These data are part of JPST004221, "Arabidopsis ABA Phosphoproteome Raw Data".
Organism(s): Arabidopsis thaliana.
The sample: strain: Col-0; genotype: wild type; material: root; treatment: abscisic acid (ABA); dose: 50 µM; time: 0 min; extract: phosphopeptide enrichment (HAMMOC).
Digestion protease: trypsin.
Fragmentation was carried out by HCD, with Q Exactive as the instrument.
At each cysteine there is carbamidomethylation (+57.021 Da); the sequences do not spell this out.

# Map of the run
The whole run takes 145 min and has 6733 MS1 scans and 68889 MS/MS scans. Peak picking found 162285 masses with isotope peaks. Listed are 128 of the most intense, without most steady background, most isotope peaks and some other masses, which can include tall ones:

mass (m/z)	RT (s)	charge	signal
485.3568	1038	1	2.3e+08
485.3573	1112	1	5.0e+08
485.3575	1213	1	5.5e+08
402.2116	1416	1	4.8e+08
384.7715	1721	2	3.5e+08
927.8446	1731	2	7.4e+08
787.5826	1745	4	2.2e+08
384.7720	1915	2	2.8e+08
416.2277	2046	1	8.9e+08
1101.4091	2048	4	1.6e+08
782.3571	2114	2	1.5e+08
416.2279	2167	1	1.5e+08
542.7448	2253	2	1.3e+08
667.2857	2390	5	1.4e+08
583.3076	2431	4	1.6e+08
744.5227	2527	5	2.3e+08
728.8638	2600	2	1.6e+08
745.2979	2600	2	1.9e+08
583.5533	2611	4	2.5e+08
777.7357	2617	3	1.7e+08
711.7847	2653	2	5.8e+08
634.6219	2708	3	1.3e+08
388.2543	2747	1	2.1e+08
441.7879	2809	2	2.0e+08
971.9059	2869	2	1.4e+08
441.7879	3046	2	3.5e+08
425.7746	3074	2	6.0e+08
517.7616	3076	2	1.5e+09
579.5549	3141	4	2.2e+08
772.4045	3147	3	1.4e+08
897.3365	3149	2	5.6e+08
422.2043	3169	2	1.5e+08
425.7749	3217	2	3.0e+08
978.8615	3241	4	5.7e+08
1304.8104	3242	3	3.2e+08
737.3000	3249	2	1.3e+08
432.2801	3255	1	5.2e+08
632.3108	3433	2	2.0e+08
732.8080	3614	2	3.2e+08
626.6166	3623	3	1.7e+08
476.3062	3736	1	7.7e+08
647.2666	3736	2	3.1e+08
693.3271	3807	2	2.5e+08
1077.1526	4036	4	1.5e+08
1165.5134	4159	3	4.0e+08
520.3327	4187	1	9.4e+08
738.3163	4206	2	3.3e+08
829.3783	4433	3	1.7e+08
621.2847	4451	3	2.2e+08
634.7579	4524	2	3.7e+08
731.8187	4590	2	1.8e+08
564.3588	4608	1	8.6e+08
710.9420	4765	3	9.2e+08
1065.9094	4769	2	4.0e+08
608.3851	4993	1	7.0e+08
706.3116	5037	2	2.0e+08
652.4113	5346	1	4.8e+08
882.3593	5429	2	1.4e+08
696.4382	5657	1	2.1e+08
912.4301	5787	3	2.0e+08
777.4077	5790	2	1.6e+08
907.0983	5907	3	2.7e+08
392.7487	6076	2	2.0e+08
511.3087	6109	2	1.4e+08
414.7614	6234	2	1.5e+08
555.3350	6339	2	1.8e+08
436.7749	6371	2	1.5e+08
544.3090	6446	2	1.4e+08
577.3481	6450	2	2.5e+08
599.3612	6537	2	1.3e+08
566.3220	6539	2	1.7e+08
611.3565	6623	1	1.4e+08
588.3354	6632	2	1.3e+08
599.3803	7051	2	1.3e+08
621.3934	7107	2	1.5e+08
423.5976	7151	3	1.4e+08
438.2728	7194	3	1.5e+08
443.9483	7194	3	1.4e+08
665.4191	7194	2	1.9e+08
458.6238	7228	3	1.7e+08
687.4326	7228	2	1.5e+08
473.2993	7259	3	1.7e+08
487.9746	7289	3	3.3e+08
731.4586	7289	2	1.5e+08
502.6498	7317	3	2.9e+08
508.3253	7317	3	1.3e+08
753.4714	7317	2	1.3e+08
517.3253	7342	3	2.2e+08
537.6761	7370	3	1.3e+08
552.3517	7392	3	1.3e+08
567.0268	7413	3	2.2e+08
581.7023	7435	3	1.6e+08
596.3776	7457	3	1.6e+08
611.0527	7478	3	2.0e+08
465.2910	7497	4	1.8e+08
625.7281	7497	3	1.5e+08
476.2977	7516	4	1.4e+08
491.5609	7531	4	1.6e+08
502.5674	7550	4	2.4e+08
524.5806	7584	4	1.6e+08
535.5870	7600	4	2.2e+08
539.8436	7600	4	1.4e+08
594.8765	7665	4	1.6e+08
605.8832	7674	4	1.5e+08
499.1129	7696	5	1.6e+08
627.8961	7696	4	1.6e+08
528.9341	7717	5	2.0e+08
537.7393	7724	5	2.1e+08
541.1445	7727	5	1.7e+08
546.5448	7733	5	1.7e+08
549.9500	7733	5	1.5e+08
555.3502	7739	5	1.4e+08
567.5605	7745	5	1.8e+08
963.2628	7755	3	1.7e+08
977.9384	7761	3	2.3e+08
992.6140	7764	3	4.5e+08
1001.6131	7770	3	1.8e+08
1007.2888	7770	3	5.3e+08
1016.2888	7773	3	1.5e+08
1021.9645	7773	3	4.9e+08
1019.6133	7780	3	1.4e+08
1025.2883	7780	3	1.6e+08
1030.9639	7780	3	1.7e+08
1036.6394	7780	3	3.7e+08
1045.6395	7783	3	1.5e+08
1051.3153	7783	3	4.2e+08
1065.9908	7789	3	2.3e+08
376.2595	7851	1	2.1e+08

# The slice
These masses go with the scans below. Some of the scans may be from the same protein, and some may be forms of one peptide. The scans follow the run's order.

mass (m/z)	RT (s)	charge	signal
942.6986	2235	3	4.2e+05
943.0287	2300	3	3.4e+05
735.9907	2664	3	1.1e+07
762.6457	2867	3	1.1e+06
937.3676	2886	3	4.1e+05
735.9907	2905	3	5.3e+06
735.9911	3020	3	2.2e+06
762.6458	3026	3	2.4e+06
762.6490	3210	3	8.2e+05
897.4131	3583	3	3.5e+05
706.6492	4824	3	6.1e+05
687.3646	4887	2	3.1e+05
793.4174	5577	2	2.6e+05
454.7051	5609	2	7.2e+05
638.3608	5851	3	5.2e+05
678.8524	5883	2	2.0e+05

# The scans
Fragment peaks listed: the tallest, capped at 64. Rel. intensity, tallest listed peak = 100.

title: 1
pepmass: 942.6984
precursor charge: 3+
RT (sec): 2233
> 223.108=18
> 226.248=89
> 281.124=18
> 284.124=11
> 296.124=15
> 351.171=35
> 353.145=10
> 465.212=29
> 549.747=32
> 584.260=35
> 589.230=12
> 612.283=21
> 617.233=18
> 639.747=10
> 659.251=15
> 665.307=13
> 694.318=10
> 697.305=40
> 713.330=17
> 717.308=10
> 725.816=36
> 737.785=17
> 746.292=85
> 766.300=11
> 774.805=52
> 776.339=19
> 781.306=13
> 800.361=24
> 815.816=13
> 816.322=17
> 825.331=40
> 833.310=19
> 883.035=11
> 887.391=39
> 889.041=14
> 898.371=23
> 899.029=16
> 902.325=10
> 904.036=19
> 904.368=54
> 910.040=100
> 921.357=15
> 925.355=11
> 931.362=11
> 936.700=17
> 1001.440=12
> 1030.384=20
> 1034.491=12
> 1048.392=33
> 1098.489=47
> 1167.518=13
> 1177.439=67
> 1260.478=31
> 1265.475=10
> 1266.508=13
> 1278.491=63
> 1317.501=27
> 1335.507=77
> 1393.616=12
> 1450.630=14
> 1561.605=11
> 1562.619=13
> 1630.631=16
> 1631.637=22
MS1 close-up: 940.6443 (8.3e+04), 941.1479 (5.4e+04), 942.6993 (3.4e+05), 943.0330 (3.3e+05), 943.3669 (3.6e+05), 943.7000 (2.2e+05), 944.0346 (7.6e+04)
Peak labels:
351.171	y3 +GM(ox)K
465.212	y4 +N
612.283	y5 +F
713.330	y6 +T
800.361	y7 +S
887.391	y8 +S
1001.440	y9 +N
1098.489	y10 +P
549.747	y10^2
1265.475	y11 +S(ph)
746.292	y13^2 +PE
774.805	y14^2 +G
825.331	y15^2 +T
617.233	b5
833.310	b7 +ES
1048.392	b9 +SQ
1177.439	b10 +E
589.230	b10^2
1278.491	b11 +T
639.747	b11^2
1335.507	b12 +G
1561.605	b14 +PE
781.306	b14^2
1034.491	y10-CH4SO
1167.518	y11-H3PO4
584.260	y11-H3PO4^2
1393.616	y13-H3PO4
697.305	y13-H3PO4^2
737.785	y13-NH3^2
1450.630	y14-H3PO4
725.816	y14-H3PO4^2
766.300	y14-NH3^2
1631.637	y15-H2O
776.339	y15-H3PO4^2
816.322	y15-H2O^2
902.325	b8-H2O
1030.384	b9-H2O
1260.478	b11-H2O
1317.501	b12-H2O
659.251	b12-H2O^2
1630.631	b15-H3PO4
815.816	b15-H3PO4^2
921.357	b17-H3PO4^2
223.108	a2
910.040	p-H3PO4^3
936.700	p-H2O^3
284.124	GPE internal
1562.619	b14+i
Possible identities:
1. SYNDHESSQETGPES(ph)PNSSTFNGM(ox)K [99%]
From: Probable WRKY transcription factor 65 (WRKY65, Q9LP56)

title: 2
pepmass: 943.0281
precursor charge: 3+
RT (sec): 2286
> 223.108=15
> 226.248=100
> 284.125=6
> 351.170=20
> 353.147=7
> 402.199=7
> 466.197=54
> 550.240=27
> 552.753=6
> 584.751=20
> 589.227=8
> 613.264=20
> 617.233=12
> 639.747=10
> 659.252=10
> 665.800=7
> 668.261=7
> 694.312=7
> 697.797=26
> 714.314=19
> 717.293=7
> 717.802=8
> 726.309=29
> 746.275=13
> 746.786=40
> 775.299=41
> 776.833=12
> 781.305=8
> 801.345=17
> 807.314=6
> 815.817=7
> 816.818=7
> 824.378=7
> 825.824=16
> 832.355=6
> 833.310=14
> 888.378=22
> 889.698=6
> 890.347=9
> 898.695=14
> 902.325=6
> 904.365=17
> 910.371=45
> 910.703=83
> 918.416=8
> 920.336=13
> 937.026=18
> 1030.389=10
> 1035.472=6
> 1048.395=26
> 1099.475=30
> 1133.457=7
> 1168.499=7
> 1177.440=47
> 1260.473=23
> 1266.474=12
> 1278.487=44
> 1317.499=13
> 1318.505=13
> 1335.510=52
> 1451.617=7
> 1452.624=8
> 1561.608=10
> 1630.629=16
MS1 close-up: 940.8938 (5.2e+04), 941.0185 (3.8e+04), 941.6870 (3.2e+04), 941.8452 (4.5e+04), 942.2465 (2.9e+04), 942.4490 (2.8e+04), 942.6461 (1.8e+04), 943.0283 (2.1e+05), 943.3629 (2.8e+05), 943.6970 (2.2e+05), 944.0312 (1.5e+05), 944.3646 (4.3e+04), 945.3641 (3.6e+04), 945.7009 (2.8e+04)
Relative to scan 1, this peptide measures about 0.99 Da heavier. Shared peaks include scan 1's b10, b10^2, b11, b11^2, b12, b14, b14^2 and y3. Moved by the same mass: that scan's y4 to 466.197, y5 to 613.264, y6 to 714.314, y7 to 801.345, y8 to 888.378.
Peak labels:
351.170	y3 +GM(ox)K
466.197	y4 +N(deam)
613.264	y5 +F
714.314	y6 +T
801.345	y7 +S
888.378	y8 +S
1099.475	y10 +PN
550.240	y10^2
1266.474	y11 +S(ph)
746.786	y13^2 +PE
775.299	y14^2 +G
825.824	y15^2 +T
890.347	y16^2 +E
617.233	b5
746.275	b6 +E
833.310	b7 +S
920.336	b8 +S
1048.395	b9 +Q
1177.440	b10 +E
589.227	b10^2
1278.487	b11 +T
639.747	b11^2
1335.510	b12 +G
668.261	b12^2
1561.608	b14 +PE
781.305	b14^2
402.199	y4-CH4SO
824.378	y8-CH4SO
1035.472	y10-CH4SO
1168.499	y11-H3PO4
584.751	y11-H3PO4^2
697.797	y13-H3PO4^2
1451.617	y14-H3PO4
726.309	y14-H3PO4^2
776.833	y15-H3PO4^2
816.818	y15-H2O^2
902.325	b8-H2O
1030.389	b9-H2O
1260.473	b11-H2O
1317.499	b12-H2O
659.252	b12-H2O^2
1630.629	b15-H3PO4
815.817	b15-H3PO4^2
223.108	a2
910.371	p-H3PO4^3
937.026	p-H2O^3
284.125	GPE internal
910.703	p-H3PO4^3+i
1318.505	b12-H2O+i
1452.624	y14-H3PO4+i
Possible identities:
1. SYNDHESSQETGPES(ph)PNSSTFN(deam)GM(ox)K [90%]
From: Probable WRKY transcription factor 65 (WRKY65, Q9LP56)

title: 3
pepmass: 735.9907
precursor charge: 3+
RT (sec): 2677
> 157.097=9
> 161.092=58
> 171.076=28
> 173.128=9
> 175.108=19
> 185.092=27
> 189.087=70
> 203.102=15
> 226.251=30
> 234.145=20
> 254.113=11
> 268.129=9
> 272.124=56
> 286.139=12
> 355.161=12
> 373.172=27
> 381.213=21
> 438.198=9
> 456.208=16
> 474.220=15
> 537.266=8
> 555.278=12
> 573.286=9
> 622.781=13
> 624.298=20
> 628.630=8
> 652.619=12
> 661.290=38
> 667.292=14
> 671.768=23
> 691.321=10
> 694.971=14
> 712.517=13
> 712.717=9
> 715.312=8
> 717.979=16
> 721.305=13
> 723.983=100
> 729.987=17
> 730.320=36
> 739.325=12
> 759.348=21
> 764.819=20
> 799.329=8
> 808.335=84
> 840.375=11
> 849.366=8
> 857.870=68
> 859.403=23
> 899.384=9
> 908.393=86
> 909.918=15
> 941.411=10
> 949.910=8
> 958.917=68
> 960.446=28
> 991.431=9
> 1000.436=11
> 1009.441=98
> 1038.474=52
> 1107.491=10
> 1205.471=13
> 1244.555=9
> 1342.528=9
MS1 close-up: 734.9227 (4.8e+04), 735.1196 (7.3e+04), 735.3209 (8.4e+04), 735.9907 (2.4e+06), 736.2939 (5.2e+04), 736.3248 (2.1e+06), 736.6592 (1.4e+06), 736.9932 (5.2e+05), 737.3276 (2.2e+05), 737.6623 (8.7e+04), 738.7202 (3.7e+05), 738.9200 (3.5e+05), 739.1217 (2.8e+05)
Peak labels:
234.145	y2 +SK
381.213	y3 +F
624.298	y5 +QD
739.325	y6 +D
840.375	y7 +T
1038.474	y9 +PT
1205.471	y10 +S(ph)
1342.528	y11 +H
671.768	y11^2
721.305	y12^2 +V
764.819	y13^2 +S
808.335	y14^2 +S
857.870	y15^2 +V
908.393	y16^2 +T
958.917	y17^2 +T
1009.441	y18^2 +T
189.087	b2 +ST
1107.491	y10-H3PO4
1244.555	y11-H3PO4
622.781	y11-H3PO4^2
759.348	y14-H3PO4^2
799.329	y14-H2O^2
859.403	y16-H3PO4^2
899.384	y16-H2O^2
949.910	y17-H2O^2
960.446	y18-H3PO4^2
1000.436	y18-H2O^2
171.076	b2-H2O
272.124	b3-H2O
373.172	b4-H2O
474.220	b5-H2O
573.286	b6-H2O
161.092	a2
729.987	p-H2O^3
730.320	p-NH3^3
175.108	TT-CO internal
185.092	TT-H2O internal
203.102	TT internal
Possible identities:
1. STTTTVSSVHS(ph)PTTDQDFSK [99%]
From: Calcium-dependent protein kinase 6 (CPK6, Q38872)

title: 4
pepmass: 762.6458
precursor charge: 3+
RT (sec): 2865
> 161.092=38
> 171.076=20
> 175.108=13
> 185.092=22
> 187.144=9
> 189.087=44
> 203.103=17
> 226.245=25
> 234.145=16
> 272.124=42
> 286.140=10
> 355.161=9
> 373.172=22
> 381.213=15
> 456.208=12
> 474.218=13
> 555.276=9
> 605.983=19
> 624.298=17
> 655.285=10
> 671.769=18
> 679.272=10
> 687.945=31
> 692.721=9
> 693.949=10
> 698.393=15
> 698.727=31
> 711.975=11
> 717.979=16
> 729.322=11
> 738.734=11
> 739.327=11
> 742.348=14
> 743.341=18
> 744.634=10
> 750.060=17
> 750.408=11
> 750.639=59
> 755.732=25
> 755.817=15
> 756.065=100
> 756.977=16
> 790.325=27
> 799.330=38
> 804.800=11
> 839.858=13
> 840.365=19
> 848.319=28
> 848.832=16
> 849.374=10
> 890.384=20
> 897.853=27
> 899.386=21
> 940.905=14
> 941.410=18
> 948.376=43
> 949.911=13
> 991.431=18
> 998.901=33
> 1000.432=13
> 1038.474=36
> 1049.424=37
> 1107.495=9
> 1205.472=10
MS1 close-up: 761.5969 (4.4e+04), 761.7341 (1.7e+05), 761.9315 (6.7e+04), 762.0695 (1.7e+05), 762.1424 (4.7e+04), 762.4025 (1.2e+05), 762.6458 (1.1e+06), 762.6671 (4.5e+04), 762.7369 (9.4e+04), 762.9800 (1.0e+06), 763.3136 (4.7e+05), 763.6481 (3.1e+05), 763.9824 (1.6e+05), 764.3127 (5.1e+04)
Compared with scan 3, this peptide measures about 79.97 Da heavier. The peaks in common include that scan's b2, y2, y3, y5, y6, y9, y10 and y11^2. Shifted by that mass, divided by the ion's charge: scan 3's y13^2 to 804.800, y14^2 to 848.319, y15^2 to 897.853, y16^2 to 948.376, y17^2 to 998.901.
Peak labels:
234.145	y2 +SK
381.213	y3 +F
624.298	y5 +QD
739.327	y6 +D
1038.474	y9 +PTT
1205.472	y10 +S(ph)
671.769	y11^2 +H
804.800	y13^2 +S(ph)V
848.319	y14^2 +S
897.853	y15^2 +V
948.376	y16^2 +T
998.901	y17^2 +T
1049.424	y18^2 +T
189.087	b2 +ST
1107.495	y10-H3PO4
755.817	y13-H3PO4^2
799.330	y14-H3PO4^2
899.386	y16-H3PO4^2
949.911	y17-H3PO4^2
1000.432	y18-H3PO4^2
171.076	b2-H2O
272.124	b3-H2O
373.172	b4-H2O
474.218	b5-H2O
161.092	a2
175.108	TT-CO internal
185.092	TT-H2O internal
203.103	TT internal
Possible identities:
1. STTTTVSS(ph)VHS(ph)PTTDQDFSK [98%]
From: Calcium-dependent protein kinase 6 (CPK6, Q38872)

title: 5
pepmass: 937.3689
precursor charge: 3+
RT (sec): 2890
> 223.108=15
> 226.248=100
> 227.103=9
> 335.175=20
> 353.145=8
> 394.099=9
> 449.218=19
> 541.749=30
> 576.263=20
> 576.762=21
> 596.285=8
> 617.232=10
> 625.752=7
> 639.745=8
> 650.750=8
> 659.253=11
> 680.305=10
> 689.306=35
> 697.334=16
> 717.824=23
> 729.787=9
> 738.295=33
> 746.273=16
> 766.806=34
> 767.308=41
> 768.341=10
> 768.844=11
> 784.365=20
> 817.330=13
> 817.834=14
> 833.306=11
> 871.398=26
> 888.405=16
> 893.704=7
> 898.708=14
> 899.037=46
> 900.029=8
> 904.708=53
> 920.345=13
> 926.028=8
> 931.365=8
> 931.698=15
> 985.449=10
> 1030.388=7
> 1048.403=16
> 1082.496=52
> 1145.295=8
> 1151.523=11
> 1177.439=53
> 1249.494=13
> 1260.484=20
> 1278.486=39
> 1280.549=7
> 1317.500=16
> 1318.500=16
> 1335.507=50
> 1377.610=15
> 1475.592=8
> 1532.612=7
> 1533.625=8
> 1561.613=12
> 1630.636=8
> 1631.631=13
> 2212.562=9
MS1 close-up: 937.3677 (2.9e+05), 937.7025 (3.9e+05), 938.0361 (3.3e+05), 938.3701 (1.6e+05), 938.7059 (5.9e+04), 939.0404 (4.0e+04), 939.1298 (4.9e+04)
Compared with scan 1, the neutral mass is about 15.99 Da lighter. The peaks in common include that scan's b5, b7, b9, b10, b11, b11^2, b12 and b14. Shifted by that mass: scan 1's y3 to 335.175, y4 to 449.218, y5 to 596.285, y6 to 697.334, y7 to 784.365.
Peak labels:
335.175	y3 +GMK
449.218	y4 +N
596.285	y5 +F
697.334	y6 +T
784.365	y7 +S
871.398	y8 +S
985.449	y9 +N
1082.496	y10 +P
541.749	y10^2
1249.494	y11 +S(ph)
1475.592	y13 +PE
738.295	y13^2
1532.612	y14 +G
766.806	y14^2
817.330	y15^2 +T
617.232	b5
746.273	b6 +E
833.306	b7 +S
920.345	b8 +S
1048.403	b9 +Q
1177.439	b10 +E
1278.486	b11 +T
639.745	b11^2
1335.507	b12 +G
1561.613	b14 +PE
680.305	y6-NH3
1151.523	y11-H3PO4
576.263	y11-H3PO4^2
1280.549	y12-H3PO4
1377.610	y13-H3PO4
689.306	y13-H3PO4^2
729.787	y13-NH3^2
717.824	y14-H3PO4^2
768.341	y15-H3PO4^2
1030.388	b9-H2O
1260.484	b11-H2O
1317.500	b12-H2O
659.253	b12-H2O^2
1630.636	b15-H3PO4
223.108	a2
904.708	p-H3PO4^3
931.365	p-H2O^3
931.698	p-NH3^3
227.103	PE internal
394.099	PES(ph) internal
576.762	y11-H3PO4^2+i
767.308	y14^2+i
768.844	y15-H3PO4^2+i
817.834	y15^2+i
1318.500	b12-H2O+i
1533.625	y14+i
1631.631	b15-H3PO4+i
Possible identities:
1. SYNDHESSQETGPES(ph)PNSSTFNGMK [99%]
From: Probable WRKY transcription factor 65 (WRKY65, Q9LP56)

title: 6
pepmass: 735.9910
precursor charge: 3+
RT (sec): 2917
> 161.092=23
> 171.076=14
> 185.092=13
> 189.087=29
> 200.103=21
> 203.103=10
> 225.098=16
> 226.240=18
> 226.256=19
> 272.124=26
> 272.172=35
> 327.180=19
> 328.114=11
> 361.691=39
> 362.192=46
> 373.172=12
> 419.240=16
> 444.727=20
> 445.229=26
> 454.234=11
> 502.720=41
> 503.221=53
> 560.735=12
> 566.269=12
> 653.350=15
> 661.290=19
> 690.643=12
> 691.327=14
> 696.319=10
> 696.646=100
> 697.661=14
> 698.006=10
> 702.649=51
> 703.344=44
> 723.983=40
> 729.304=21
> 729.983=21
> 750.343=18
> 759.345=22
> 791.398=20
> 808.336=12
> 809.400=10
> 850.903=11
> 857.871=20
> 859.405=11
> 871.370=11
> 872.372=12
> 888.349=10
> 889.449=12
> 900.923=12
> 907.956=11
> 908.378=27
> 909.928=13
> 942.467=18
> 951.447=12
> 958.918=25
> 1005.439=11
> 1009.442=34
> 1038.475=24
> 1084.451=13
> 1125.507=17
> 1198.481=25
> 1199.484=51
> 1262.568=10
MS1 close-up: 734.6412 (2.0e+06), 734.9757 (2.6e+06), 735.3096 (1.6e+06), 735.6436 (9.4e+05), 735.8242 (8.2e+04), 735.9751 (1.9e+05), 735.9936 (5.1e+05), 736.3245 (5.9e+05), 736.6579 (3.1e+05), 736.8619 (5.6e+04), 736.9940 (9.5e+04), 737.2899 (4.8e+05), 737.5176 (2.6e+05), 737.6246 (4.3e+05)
Same precursor as scan 3, but 4 min later. A modification may sit on another residue here, which would move the fragments between the two sites. The peaks in common include that scan's b2, y9, y14^2, y15^2, y17^2 and y18^2.
Peak labels:
1038.475	y9
1125.507	y10 +S
1262.568	y11 +H
808.336	y14^2 +S(ph)SV
857.871	y15^2 +V
958.918	y17^2 +TT
1009.442	y18^2 +T
189.087	b2 +ST
759.345	y14-H3PO4^2
859.405	y16-H3PO4^2
909.928	y17-H3PO4^2
171.076	b2-H2O
272.124	b3-H2O
373.172	b4-H2O
161.092	a2
729.983	p-H2O^3
Possible identities:
1. STTTTVS(ph)SVHSPTTDQDFSK [55%]
2. STTTTVSS(ph)VHSPTTDQDFSK [30%]
These differ only in where the modification sits.
From: Calcium-dependent protein kinase 6 (CPK6, Q38872)

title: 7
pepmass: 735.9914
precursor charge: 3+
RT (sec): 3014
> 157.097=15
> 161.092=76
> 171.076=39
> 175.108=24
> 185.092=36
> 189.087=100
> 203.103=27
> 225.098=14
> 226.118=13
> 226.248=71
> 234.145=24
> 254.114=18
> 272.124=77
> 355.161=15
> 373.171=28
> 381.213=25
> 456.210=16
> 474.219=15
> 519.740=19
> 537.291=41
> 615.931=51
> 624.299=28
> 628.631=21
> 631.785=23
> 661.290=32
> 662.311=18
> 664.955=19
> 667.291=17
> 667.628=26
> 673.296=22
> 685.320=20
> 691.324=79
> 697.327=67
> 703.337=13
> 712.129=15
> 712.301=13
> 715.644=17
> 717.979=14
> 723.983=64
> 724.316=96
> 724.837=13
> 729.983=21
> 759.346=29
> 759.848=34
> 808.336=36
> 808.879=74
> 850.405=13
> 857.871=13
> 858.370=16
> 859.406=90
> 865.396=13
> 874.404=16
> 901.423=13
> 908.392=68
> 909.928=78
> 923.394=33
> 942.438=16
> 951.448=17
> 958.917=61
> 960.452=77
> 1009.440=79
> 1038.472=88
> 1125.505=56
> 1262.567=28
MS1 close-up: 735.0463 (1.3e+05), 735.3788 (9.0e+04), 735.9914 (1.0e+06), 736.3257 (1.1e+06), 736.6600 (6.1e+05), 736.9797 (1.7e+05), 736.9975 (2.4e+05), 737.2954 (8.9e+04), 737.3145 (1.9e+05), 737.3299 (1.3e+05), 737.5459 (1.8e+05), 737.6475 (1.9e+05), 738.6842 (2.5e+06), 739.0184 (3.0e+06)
The same precursor as scan 3, but 6 min later. A modification may sit on another residue here, which would move the fragments between the two sites. Recurring here: that scan's y3, y5, y9, y14^2, y15^2, y16^2, y17^2 and y18^2.
Peak labels:
234.145	y2 +SK
381.213	y3 +F
624.299	y5 +QD
1038.472	y9
519.740	y9^2
1125.505	y10 +S
1262.567	y11 +H
631.785	y11^2
724.837	y13^2 +SV
808.336	y14^2 +S(ph)
857.871	y15^2 +V
908.392	y16^2 +T
958.917	y17^2 +T
1009.440	y18^2 +T
673.296	y18^3
189.087	b2 +ST
759.346	y14-H3PO4^2
808.879	y15-H3PO4^2
859.406	y16-H3PO4^2
909.928	y17-H3PO4^2
960.452	y18-H3PO4^2
171.076	b2-H2O
272.124	b3-H2O
373.171	b4-H2O
474.219	b5-H2O
161.092	a2
703.337	p-H3PO4^3
729.983	p-H2O^3
157.097	SP-CO internal
175.108	TT-CO internal
185.092	SP internal
203.103	TT internal
225.098	HS internal
759.848	y14-H3PO4^2+i
858.370	y15^2+i
Possible identities:
1. STTTTVS(ph)SVHSPTTDQDFSK [95%]
2. STTTTVSS(ph)VHSPTTDQDFSK [5%]
These differ only in where the modification sits.
From: Calcium-dependent protein kinase 6 (CPK6, Q38872)

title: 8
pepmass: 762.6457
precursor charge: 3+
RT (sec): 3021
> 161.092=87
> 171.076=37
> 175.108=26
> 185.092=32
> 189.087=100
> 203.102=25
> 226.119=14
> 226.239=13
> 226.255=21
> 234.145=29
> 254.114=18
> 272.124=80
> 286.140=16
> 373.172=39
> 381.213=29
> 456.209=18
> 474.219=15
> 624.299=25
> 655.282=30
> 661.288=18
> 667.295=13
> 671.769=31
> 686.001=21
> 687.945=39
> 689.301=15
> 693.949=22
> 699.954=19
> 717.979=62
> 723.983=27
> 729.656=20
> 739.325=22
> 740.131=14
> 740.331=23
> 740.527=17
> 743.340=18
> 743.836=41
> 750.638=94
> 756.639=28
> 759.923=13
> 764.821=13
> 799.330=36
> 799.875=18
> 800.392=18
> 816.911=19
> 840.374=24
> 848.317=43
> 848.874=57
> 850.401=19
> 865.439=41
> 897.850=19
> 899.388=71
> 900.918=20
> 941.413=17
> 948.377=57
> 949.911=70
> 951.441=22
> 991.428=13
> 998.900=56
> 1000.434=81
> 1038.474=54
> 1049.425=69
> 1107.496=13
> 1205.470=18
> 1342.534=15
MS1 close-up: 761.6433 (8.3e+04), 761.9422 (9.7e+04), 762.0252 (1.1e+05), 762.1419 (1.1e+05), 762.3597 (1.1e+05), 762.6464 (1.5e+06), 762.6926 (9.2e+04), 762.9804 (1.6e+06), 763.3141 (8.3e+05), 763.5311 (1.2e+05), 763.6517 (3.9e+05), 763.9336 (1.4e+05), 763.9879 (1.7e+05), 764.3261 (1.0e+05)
Same precursor as scan 4, but 3 min later. A modification may sit on another residue here, which would move the fragments between the two sites. Recurring here: scan 4's y9, y10, y11^2, y14^2, y15^2, y16^2, y17^2 and y18^2.
Peak labels:
234.145	y2 +SK
381.213	y3 +F
624.299	y5 +QD
739.325	y6 +D
840.374	y7 +T
941.413	y8 +T
1038.474	y9 +P
1205.470	y10 +S(ph)
1342.534	y11 +H
671.769	y11^2
764.821	y13^2 +SV
848.317	y14^2 +S(ph)
897.850	y15^2 +V
948.377	y16^2 +T
998.900	y17^2 +T
1049.425	y18^2 +T
699.954	y18^3
189.087	b2 +ST
1107.496	y10-H3PO4
799.330	y14-H3PO4^2
899.388	y16-H3PO4^2
949.911	y17-H3PO4^2
1000.434	y18-H3PO4^2
171.076	b2-H2O
272.124	b3-H2O
373.172	b4-H2O
474.219	b5-H2O
161.092	a2
756.639	p-H2O^3
175.108	TT-CO internal
185.092	TT-H2O internal
203.102	TT internal
Possible identities:
1. STTTTVS(ph)SVHS(ph)PTTDQDFSK [90%]
2. STTTTVSS(ph)VHS(ph)PTTDQDFSK [10%]
These differ only in where the modification sits.
From: Calcium-dependent protein kinase 6 (CPK6, Q38872)

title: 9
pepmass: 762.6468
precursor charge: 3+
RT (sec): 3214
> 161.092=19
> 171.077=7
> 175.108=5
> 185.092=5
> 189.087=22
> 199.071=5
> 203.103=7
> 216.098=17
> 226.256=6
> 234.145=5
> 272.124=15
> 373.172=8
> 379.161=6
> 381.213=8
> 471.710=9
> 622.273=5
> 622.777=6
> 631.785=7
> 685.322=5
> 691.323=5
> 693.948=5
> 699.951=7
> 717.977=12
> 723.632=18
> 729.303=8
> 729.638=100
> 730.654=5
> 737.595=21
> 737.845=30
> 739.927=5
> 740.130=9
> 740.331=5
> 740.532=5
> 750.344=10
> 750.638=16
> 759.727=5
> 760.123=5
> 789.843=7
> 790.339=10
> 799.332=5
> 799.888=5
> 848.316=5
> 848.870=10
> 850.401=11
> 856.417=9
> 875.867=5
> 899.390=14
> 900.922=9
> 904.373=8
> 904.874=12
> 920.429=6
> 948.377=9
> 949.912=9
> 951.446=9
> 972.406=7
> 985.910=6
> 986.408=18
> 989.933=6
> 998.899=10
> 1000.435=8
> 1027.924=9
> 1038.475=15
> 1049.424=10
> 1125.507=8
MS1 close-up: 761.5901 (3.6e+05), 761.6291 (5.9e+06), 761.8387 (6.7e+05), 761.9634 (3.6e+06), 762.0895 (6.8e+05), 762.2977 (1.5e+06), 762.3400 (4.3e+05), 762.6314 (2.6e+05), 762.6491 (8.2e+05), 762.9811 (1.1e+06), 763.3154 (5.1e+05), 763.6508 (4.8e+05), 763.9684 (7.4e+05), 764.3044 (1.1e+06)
Same precursor as scan 4, but 6 min later. A modification may sit on another residue here, which would move the fragments between the two sites. Shared peaks include that scan's b2, y2, y3, y9, y14^2, y16^2, y17^2 and y18^2.
Peak labels:
234.145	y2 +SK
381.213	y3 +F
1038.475	y9
1125.507	y10 +S
631.785	y11^2 +H
848.316	y14^2 +S(ph)S(ph)V
948.377	y16^2 +TV
998.899	y17^2 +T
1049.424	y18^2 +T
699.951	y18^3
189.087	b2 +ST
622.777	y11-H2O^2
799.332	y14-H3PO4^2
848.870	y15-H3PO4^2
899.390	y16-H3PO4^2
949.912	y17-H3PO4^2
1000.435	y18-H3PO4^2
171.077	b2-H2O
272.124	b3-H2O
373.172	b4-H2O
904.373	b17-H3PO4^2
161.092	a2
904.874	b17-H3PO4^2+i
Possible identities:
1. STTTTVS(ph)S(ph)VHSPTTDQDFSK [80%]
2. STTTTVS(ph)SVHS(ph)PTTDQDFSK [10%]
3. STTTTVSS(ph)VHS(ph)PTTDQDFSK [5%]
These differ only in where the modification sits.
From: Calcium-dependent protein kinase 6 (CPK6, Q38872)

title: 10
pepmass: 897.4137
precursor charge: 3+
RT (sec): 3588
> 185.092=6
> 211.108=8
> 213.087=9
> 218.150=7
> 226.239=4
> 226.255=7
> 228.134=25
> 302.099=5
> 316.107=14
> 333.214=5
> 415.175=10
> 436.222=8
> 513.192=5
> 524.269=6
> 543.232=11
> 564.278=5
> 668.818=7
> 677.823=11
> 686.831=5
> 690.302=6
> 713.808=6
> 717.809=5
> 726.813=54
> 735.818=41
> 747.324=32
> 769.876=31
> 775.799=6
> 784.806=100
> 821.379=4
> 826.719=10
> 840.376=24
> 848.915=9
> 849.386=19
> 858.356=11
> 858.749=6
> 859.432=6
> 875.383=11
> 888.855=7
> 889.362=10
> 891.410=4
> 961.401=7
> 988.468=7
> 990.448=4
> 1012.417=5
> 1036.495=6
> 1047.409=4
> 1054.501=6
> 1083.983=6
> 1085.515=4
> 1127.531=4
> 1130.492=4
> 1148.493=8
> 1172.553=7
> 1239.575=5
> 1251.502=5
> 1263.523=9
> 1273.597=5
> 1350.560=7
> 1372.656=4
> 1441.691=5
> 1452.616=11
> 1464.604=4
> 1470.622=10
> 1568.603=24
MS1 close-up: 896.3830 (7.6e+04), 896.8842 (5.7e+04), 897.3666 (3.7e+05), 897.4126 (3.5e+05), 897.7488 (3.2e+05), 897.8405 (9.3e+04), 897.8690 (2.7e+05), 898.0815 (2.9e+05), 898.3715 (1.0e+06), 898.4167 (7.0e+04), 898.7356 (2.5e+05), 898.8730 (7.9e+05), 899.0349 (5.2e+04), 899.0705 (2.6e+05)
Peak labels:
333.214	y3 +SVK
1085.515	y10
1172.553	y11 +S
1273.597	y12 +T
1441.691	y14 +PA
769.876	y15^2 +P
1083.983	y21^2
1239.575	y24^2 +PTL
826.719	y24^3
213.087	b2 +PD
524.269	b5 +PTL
1054.501	b11-H3PO4
185.092	a2
891.410	p-H2O^3
Possible identities:
1. PDPTLS(ph)TTASTPPATSSGDENHISVK [30%]
2. PDPTLSTTAST(ph)PPATSSGDENHISVK [25%]
3. PDPTLSTTAS(ph)TPPATSSGDENHISVK [20%]
4. PDPTLST(ph)TASTPPATSSGDENHISVK [5%]
These differ only in where the modification sits.
From: Uncharacterized protein (C24_LOCUS7997, A0A5S9WZ03)

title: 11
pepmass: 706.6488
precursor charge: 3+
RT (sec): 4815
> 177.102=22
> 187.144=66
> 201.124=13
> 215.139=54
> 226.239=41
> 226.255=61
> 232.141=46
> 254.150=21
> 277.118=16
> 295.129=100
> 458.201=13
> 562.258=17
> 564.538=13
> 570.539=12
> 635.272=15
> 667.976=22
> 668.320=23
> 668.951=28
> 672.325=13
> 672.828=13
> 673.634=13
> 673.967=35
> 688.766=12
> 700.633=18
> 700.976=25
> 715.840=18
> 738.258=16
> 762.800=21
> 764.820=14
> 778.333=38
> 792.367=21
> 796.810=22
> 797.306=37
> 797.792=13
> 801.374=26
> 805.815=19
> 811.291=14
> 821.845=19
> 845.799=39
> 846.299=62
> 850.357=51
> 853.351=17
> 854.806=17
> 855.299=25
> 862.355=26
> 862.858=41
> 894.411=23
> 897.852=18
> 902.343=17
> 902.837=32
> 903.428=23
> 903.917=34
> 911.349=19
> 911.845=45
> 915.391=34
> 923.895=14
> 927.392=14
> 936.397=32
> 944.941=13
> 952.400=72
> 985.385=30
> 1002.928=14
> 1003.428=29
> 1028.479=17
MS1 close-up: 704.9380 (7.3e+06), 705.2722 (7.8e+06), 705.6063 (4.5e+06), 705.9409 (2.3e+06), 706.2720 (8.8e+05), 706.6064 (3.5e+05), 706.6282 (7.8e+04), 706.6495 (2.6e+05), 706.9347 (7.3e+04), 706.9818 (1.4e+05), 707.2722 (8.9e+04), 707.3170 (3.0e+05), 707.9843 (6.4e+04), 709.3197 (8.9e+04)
Peak labels:
923.895	y16^2
952.400	y17^2 +G
635.272	y17^3
215.139	b2 +TL
672.325	b13^2
915.391	b16^2 +Y(ph)NE
201.124	y2-NH3
254.150	b3-H2O
187.144	a2
700.976	p-NH3^3
672.828	b13^2+i
Possible identities:
1. TLGGGILRDCADNY(ph)NEAAK [50%]
From: GDSL esterase/lipase EXL3 (EXL3, Q94CH6), if the peptide is right

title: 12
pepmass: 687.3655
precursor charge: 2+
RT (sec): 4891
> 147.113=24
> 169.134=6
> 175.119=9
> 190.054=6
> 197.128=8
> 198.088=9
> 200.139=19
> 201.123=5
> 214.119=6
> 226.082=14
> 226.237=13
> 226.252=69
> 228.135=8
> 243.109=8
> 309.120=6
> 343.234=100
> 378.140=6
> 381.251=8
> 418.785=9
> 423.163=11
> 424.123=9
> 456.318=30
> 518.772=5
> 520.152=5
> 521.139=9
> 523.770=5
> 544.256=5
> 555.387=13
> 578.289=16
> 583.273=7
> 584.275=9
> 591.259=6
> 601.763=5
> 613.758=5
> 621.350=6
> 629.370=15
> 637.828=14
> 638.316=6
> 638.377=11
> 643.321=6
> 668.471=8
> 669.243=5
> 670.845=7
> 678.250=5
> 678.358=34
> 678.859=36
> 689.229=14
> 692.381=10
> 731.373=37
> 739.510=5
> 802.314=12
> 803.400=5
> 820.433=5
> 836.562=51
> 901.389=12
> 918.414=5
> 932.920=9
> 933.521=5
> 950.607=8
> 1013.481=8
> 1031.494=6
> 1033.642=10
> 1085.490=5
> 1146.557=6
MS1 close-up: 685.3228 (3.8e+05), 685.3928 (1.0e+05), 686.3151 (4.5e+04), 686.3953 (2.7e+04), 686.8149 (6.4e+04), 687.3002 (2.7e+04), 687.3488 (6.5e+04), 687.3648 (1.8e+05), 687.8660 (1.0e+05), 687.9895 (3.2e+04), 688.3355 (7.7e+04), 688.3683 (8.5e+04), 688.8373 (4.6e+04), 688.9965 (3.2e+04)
Peak labels:
147.113	y1 +K
343.234	y3 +PV
456.318	y4 +I
555.387	y5 +V
668.471	y6 +L
739.510	y7 +A
836.562	y8 +P
418.785	y8^2
950.607	y9 +N
243.109	b2 +QN
424.123	b3 +T(ph)
918.414	b8
1031.494	b9 +I
1033.642	y10-H3PO4
226.082	b2-NH3
520.152	b4-H2O
521.139	b4-NH3
689.229	b6-NH3
802.314	b7-NH3
820.433	b8-H3PO4
901.389	b8-NH3
933.521	b9-H3PO4
1013.481	b9-H2O
638.377	p-H3PO4^2
678.358	p-H2O^2
169.134	PV-CO internal
197.128	PV internal
381.251	PALV internal
678.859	p-H2O^2+i
Possible identities:
1. QNT(ph)NPALVIPVK [99%]
From: Calcium-dependent protein kinase 6 (CPK6, Q38872)

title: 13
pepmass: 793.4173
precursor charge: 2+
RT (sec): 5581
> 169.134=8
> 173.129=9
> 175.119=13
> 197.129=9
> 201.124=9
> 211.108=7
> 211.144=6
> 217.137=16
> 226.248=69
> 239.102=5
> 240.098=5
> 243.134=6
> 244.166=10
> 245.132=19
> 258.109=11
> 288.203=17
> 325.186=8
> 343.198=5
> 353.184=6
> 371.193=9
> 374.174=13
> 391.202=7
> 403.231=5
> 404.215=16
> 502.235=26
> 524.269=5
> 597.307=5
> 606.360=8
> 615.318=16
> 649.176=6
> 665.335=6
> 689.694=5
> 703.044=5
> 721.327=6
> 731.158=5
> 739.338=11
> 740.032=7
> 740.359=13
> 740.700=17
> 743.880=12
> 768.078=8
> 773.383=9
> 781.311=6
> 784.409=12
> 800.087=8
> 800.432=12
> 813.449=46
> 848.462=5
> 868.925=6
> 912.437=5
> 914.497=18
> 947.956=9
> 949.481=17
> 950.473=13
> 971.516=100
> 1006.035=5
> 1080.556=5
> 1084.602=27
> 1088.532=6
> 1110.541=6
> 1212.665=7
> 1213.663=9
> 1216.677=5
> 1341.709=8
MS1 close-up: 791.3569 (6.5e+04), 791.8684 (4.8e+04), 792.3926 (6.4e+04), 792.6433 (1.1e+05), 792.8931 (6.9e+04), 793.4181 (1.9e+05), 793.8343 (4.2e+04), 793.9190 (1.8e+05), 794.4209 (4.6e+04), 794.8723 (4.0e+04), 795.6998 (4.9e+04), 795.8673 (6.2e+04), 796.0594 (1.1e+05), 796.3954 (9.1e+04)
Peak labels:
175.119	y1 +R
288.203	y2 +L
403.231	y3 +D
813.449	y7
914.497	y8 +T
971.516	y9 +G
1084.602	y10 +I
1212.665	y11 +Q
1341.709	y12 +E
245.132	b2 +ML
374.174	b3 +E
502.235	b4 +Q
615.318	b5 +I
773.383	b7 +GT
597.307	b5-H2O
217.137	a2
784.409	p-H2O^2
240.098	EQ-H2O internal
243.134	LE internal
258.109	EQ internal
353.184	LEQ-H2O internal
371.193	LEQ internal
1213.663	y11+i
Possible identities:
1. MLEQIGTPEALDLR [99%]
From: Transaldolase (AN1_LOCUS22108, A0A654G0W2)

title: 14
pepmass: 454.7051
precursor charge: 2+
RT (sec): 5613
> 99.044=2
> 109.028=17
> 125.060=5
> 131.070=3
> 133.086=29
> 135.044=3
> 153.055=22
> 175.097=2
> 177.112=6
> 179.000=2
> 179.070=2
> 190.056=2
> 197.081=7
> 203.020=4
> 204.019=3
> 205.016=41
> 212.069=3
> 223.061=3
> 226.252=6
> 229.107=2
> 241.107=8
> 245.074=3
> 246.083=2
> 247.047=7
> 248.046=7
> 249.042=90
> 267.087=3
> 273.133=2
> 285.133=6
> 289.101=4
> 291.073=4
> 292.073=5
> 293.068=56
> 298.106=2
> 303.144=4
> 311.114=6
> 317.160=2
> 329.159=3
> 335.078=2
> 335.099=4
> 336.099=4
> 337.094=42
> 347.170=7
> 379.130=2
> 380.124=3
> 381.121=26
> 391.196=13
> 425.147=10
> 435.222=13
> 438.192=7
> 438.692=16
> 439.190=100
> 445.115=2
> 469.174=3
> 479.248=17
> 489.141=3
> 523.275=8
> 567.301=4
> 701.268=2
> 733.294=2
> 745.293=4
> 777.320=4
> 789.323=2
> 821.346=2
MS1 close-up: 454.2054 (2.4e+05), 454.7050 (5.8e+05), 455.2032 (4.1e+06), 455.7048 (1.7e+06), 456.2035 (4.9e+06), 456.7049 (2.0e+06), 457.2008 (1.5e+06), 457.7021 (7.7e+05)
Peak labels: none
Possible identities: no reliable match

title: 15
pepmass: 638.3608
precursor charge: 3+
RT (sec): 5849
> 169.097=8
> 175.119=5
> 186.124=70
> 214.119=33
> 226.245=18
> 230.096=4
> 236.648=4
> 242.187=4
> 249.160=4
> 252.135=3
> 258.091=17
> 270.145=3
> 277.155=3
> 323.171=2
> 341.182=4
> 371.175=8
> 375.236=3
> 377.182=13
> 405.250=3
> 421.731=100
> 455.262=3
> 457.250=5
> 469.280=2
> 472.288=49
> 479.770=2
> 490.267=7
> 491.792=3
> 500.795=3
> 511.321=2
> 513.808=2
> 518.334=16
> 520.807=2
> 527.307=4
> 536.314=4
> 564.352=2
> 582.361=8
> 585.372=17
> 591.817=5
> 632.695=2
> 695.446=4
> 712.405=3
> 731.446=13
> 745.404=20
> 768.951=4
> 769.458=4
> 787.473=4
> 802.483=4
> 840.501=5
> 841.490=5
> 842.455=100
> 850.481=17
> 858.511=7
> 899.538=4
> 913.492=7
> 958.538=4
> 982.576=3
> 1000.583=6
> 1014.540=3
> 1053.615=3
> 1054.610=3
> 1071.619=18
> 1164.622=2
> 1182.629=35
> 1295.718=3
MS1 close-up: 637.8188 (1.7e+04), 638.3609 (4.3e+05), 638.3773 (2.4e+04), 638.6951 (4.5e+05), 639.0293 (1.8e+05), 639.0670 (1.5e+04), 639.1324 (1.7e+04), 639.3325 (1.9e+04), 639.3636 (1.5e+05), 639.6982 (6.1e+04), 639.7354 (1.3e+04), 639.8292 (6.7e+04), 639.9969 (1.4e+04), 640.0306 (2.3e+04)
Peak labels:
175.119	y1 +R
375.236	y3 +SI
472.288	y4 +P
236.648	y4^2
585.372	y5 +I
745.404	y6 +C
842.455	y7 +P
421.731	y7^2
913.492	y8 +A
457.250	y8^2
1014.540	y9 +T
1182.629	y11 +PA
591.817	y11^2
1295.718	y12 +I
712.405	y13^2 +K
768.951	y14^2 +I
850.481	y15^2 +Y
214.119	b2 +NV
377.182	b3 +Y
490.267	b4 +I
731.446	b6 +KI
899.538	b8 +PA
1000.583	b9 +T
500.795	b9^2
1071.619	b10 +A
536.314	b10^2
455.262	y4-NH3
1164.622	y11-H2O
982.576	b9-H2O
491.792	b9-H2O^2
1053.615	b10-H2O
527.307	b10-H2O^2
186.124	a2
169.097	PA internal
230.096	PC-CO internal
242.187	IK internal
249.160	YI-CO internal
252.135	PAT-H2O internal
258.091	PC internal
270.145	PAT internal
277.155	YI internal
341.182	PATA internal
371.175	PCI internal
405.250	YIK internal
518.334	YIKI internal
769.458	y14^2+i
1054.610	b10-H2O+i
Possible identities:
1. NVYIKIPATAPCIPSIR [99%]
From: Transaldolase (AN1_LOCUS22108, A0A654G0W2)

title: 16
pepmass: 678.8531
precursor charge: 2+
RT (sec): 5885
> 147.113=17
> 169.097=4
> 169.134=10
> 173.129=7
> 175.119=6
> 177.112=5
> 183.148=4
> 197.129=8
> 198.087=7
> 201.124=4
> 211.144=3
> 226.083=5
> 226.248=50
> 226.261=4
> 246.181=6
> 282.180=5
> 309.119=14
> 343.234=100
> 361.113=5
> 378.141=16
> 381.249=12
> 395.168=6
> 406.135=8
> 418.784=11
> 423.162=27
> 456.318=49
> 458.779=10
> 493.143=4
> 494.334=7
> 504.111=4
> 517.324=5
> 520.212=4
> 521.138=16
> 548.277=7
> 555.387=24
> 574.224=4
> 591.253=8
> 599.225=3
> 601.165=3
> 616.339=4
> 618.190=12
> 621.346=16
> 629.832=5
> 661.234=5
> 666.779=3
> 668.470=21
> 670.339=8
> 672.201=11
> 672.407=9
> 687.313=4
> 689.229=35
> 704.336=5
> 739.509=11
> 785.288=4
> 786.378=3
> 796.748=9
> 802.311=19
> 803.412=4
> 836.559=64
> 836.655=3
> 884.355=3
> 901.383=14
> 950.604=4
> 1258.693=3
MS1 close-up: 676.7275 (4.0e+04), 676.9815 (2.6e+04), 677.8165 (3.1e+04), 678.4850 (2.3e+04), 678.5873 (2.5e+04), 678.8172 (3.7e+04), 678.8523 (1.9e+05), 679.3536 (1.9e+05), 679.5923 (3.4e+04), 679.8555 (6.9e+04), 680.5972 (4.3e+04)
Compared with scan 12, the neutral mass is about 17.02 Da lighter. Recurring here: scan 12's y3, y4, y5, y6, y7, y8, y8^2 and y9. Moved by the same mass: that scan's b2 to 226.083, b8 to 901.383.
Peak labels:
147.113	y1 +K
246.181	y2 +V
343.234	y3 +P
456.318	y4 +I
555.387	y5 +V
668.470	y6 +L
739.509	y7 +A
836.559	y8 +P
418.784	y8^2
950.604	y9 +N
226.083	b2 +(pyro)-QN
521.138	b4 +T(ph)N
618.190	b5 +P
689.229	b6 +A
802.311	b7 +L
901.383	b8 +V
517.324	y10-H3PO4^2
309.119	b3-H3PO4
423.162	b4-H3PO4
504.111	b4-NH3
520.212	b5-H3PO4
601.165	b5-NH3
591.253	b6-H3PO4
672.201	b6-NH3
704.336	b7-H3PO4
785.288	b7-NH3
803.412	b8-H3PO4
884.355	b8-NH3
198.087	a2
493.143	a4
661.234	a6
670.339	p-NH3^2
169.097	PA internal
169.134	PV-CO internal
183.148	IP-CO internal
197.129	PV internal
211.144	IP internal
282.180	PAL internal
381.249	PALV internal
494.334	PALVI internal
Possible identities:
1. (pyro)-QNT(ph)NPALVIPVK [99%]
From: Calcium-dependent protein kinase 6 (CPK6, Q38872)

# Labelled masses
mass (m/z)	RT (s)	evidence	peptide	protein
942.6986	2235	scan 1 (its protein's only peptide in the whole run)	SYNDHESSQETGPES(ph)PNSSTFNGM(ox)K	WRKY65 (rests on one peptide)
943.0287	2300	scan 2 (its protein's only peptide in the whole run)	SYNDHESSQETGPES(ph)PNSSTFN(deam)GM(ox)K	WRKY65 (rests on one peptide)
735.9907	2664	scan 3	STTTTVSSVHS(ph)PTTDQDFSK	CPK6
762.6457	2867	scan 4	STTTTVSS(ph)VHS(ph)PTTDQDFSK	CPK6
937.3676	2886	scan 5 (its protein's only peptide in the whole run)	SYNDHESSQETGPES(ph)PNSSTFNGMK	WRKY65 (rests on one peptide)
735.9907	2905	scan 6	STTTTVS(ph)SVHSPTTDQDFSK (site uncertain)	CPK6
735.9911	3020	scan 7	STTTTVS(ph)SVHSPTTDQDFSK (site uncertain)	CPK6
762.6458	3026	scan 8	STTTTVS(ph)SVHS(ph)PTTDQDFSK (site uncertain)	CPK6
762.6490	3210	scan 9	STTTTVS(ph)S(ph)VHSPTTDQDFSK (site uncertain)	CPK6
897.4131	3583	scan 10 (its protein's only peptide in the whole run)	PDPTLS(ph)TTASTPPATSSGDENHISVK (site uncertain)	Uncharacterized protein (A0A5S9WZ03) (rests on one peptide)
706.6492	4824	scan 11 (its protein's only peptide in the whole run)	TLGGGILRDCADNY(ph)NEAAK (uncertain)	EXL3, if the peptide is right (rests on one peptide)
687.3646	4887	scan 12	QNT(ph)NPALVIPVK	CPK6
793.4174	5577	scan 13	MLEQIGTPEALDLR	Transaldolase (A0A654G0W2)
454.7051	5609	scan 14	unknown	-
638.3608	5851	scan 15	NVYIKIPATAPCIPSIR	Transaldolase (A0A654G0W2)
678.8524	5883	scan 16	(pyro)-QNT(ph)NPALVIPVK	CPK6

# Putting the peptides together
- Scans 3, 4, 6, 7, 8, 9, 12 and 16: 2 peptides of Calcium-dependent protein kinase 6 (CPK6, Q38872). These scans cover residues 27-58 of its 544 residues.
- Scans 13 and 15: 2 peptides of Transaldolase (AN1_LOCUS22108, A0A654G0W2). These scans cover residues 205-221 and 281-294 of its 438 residues.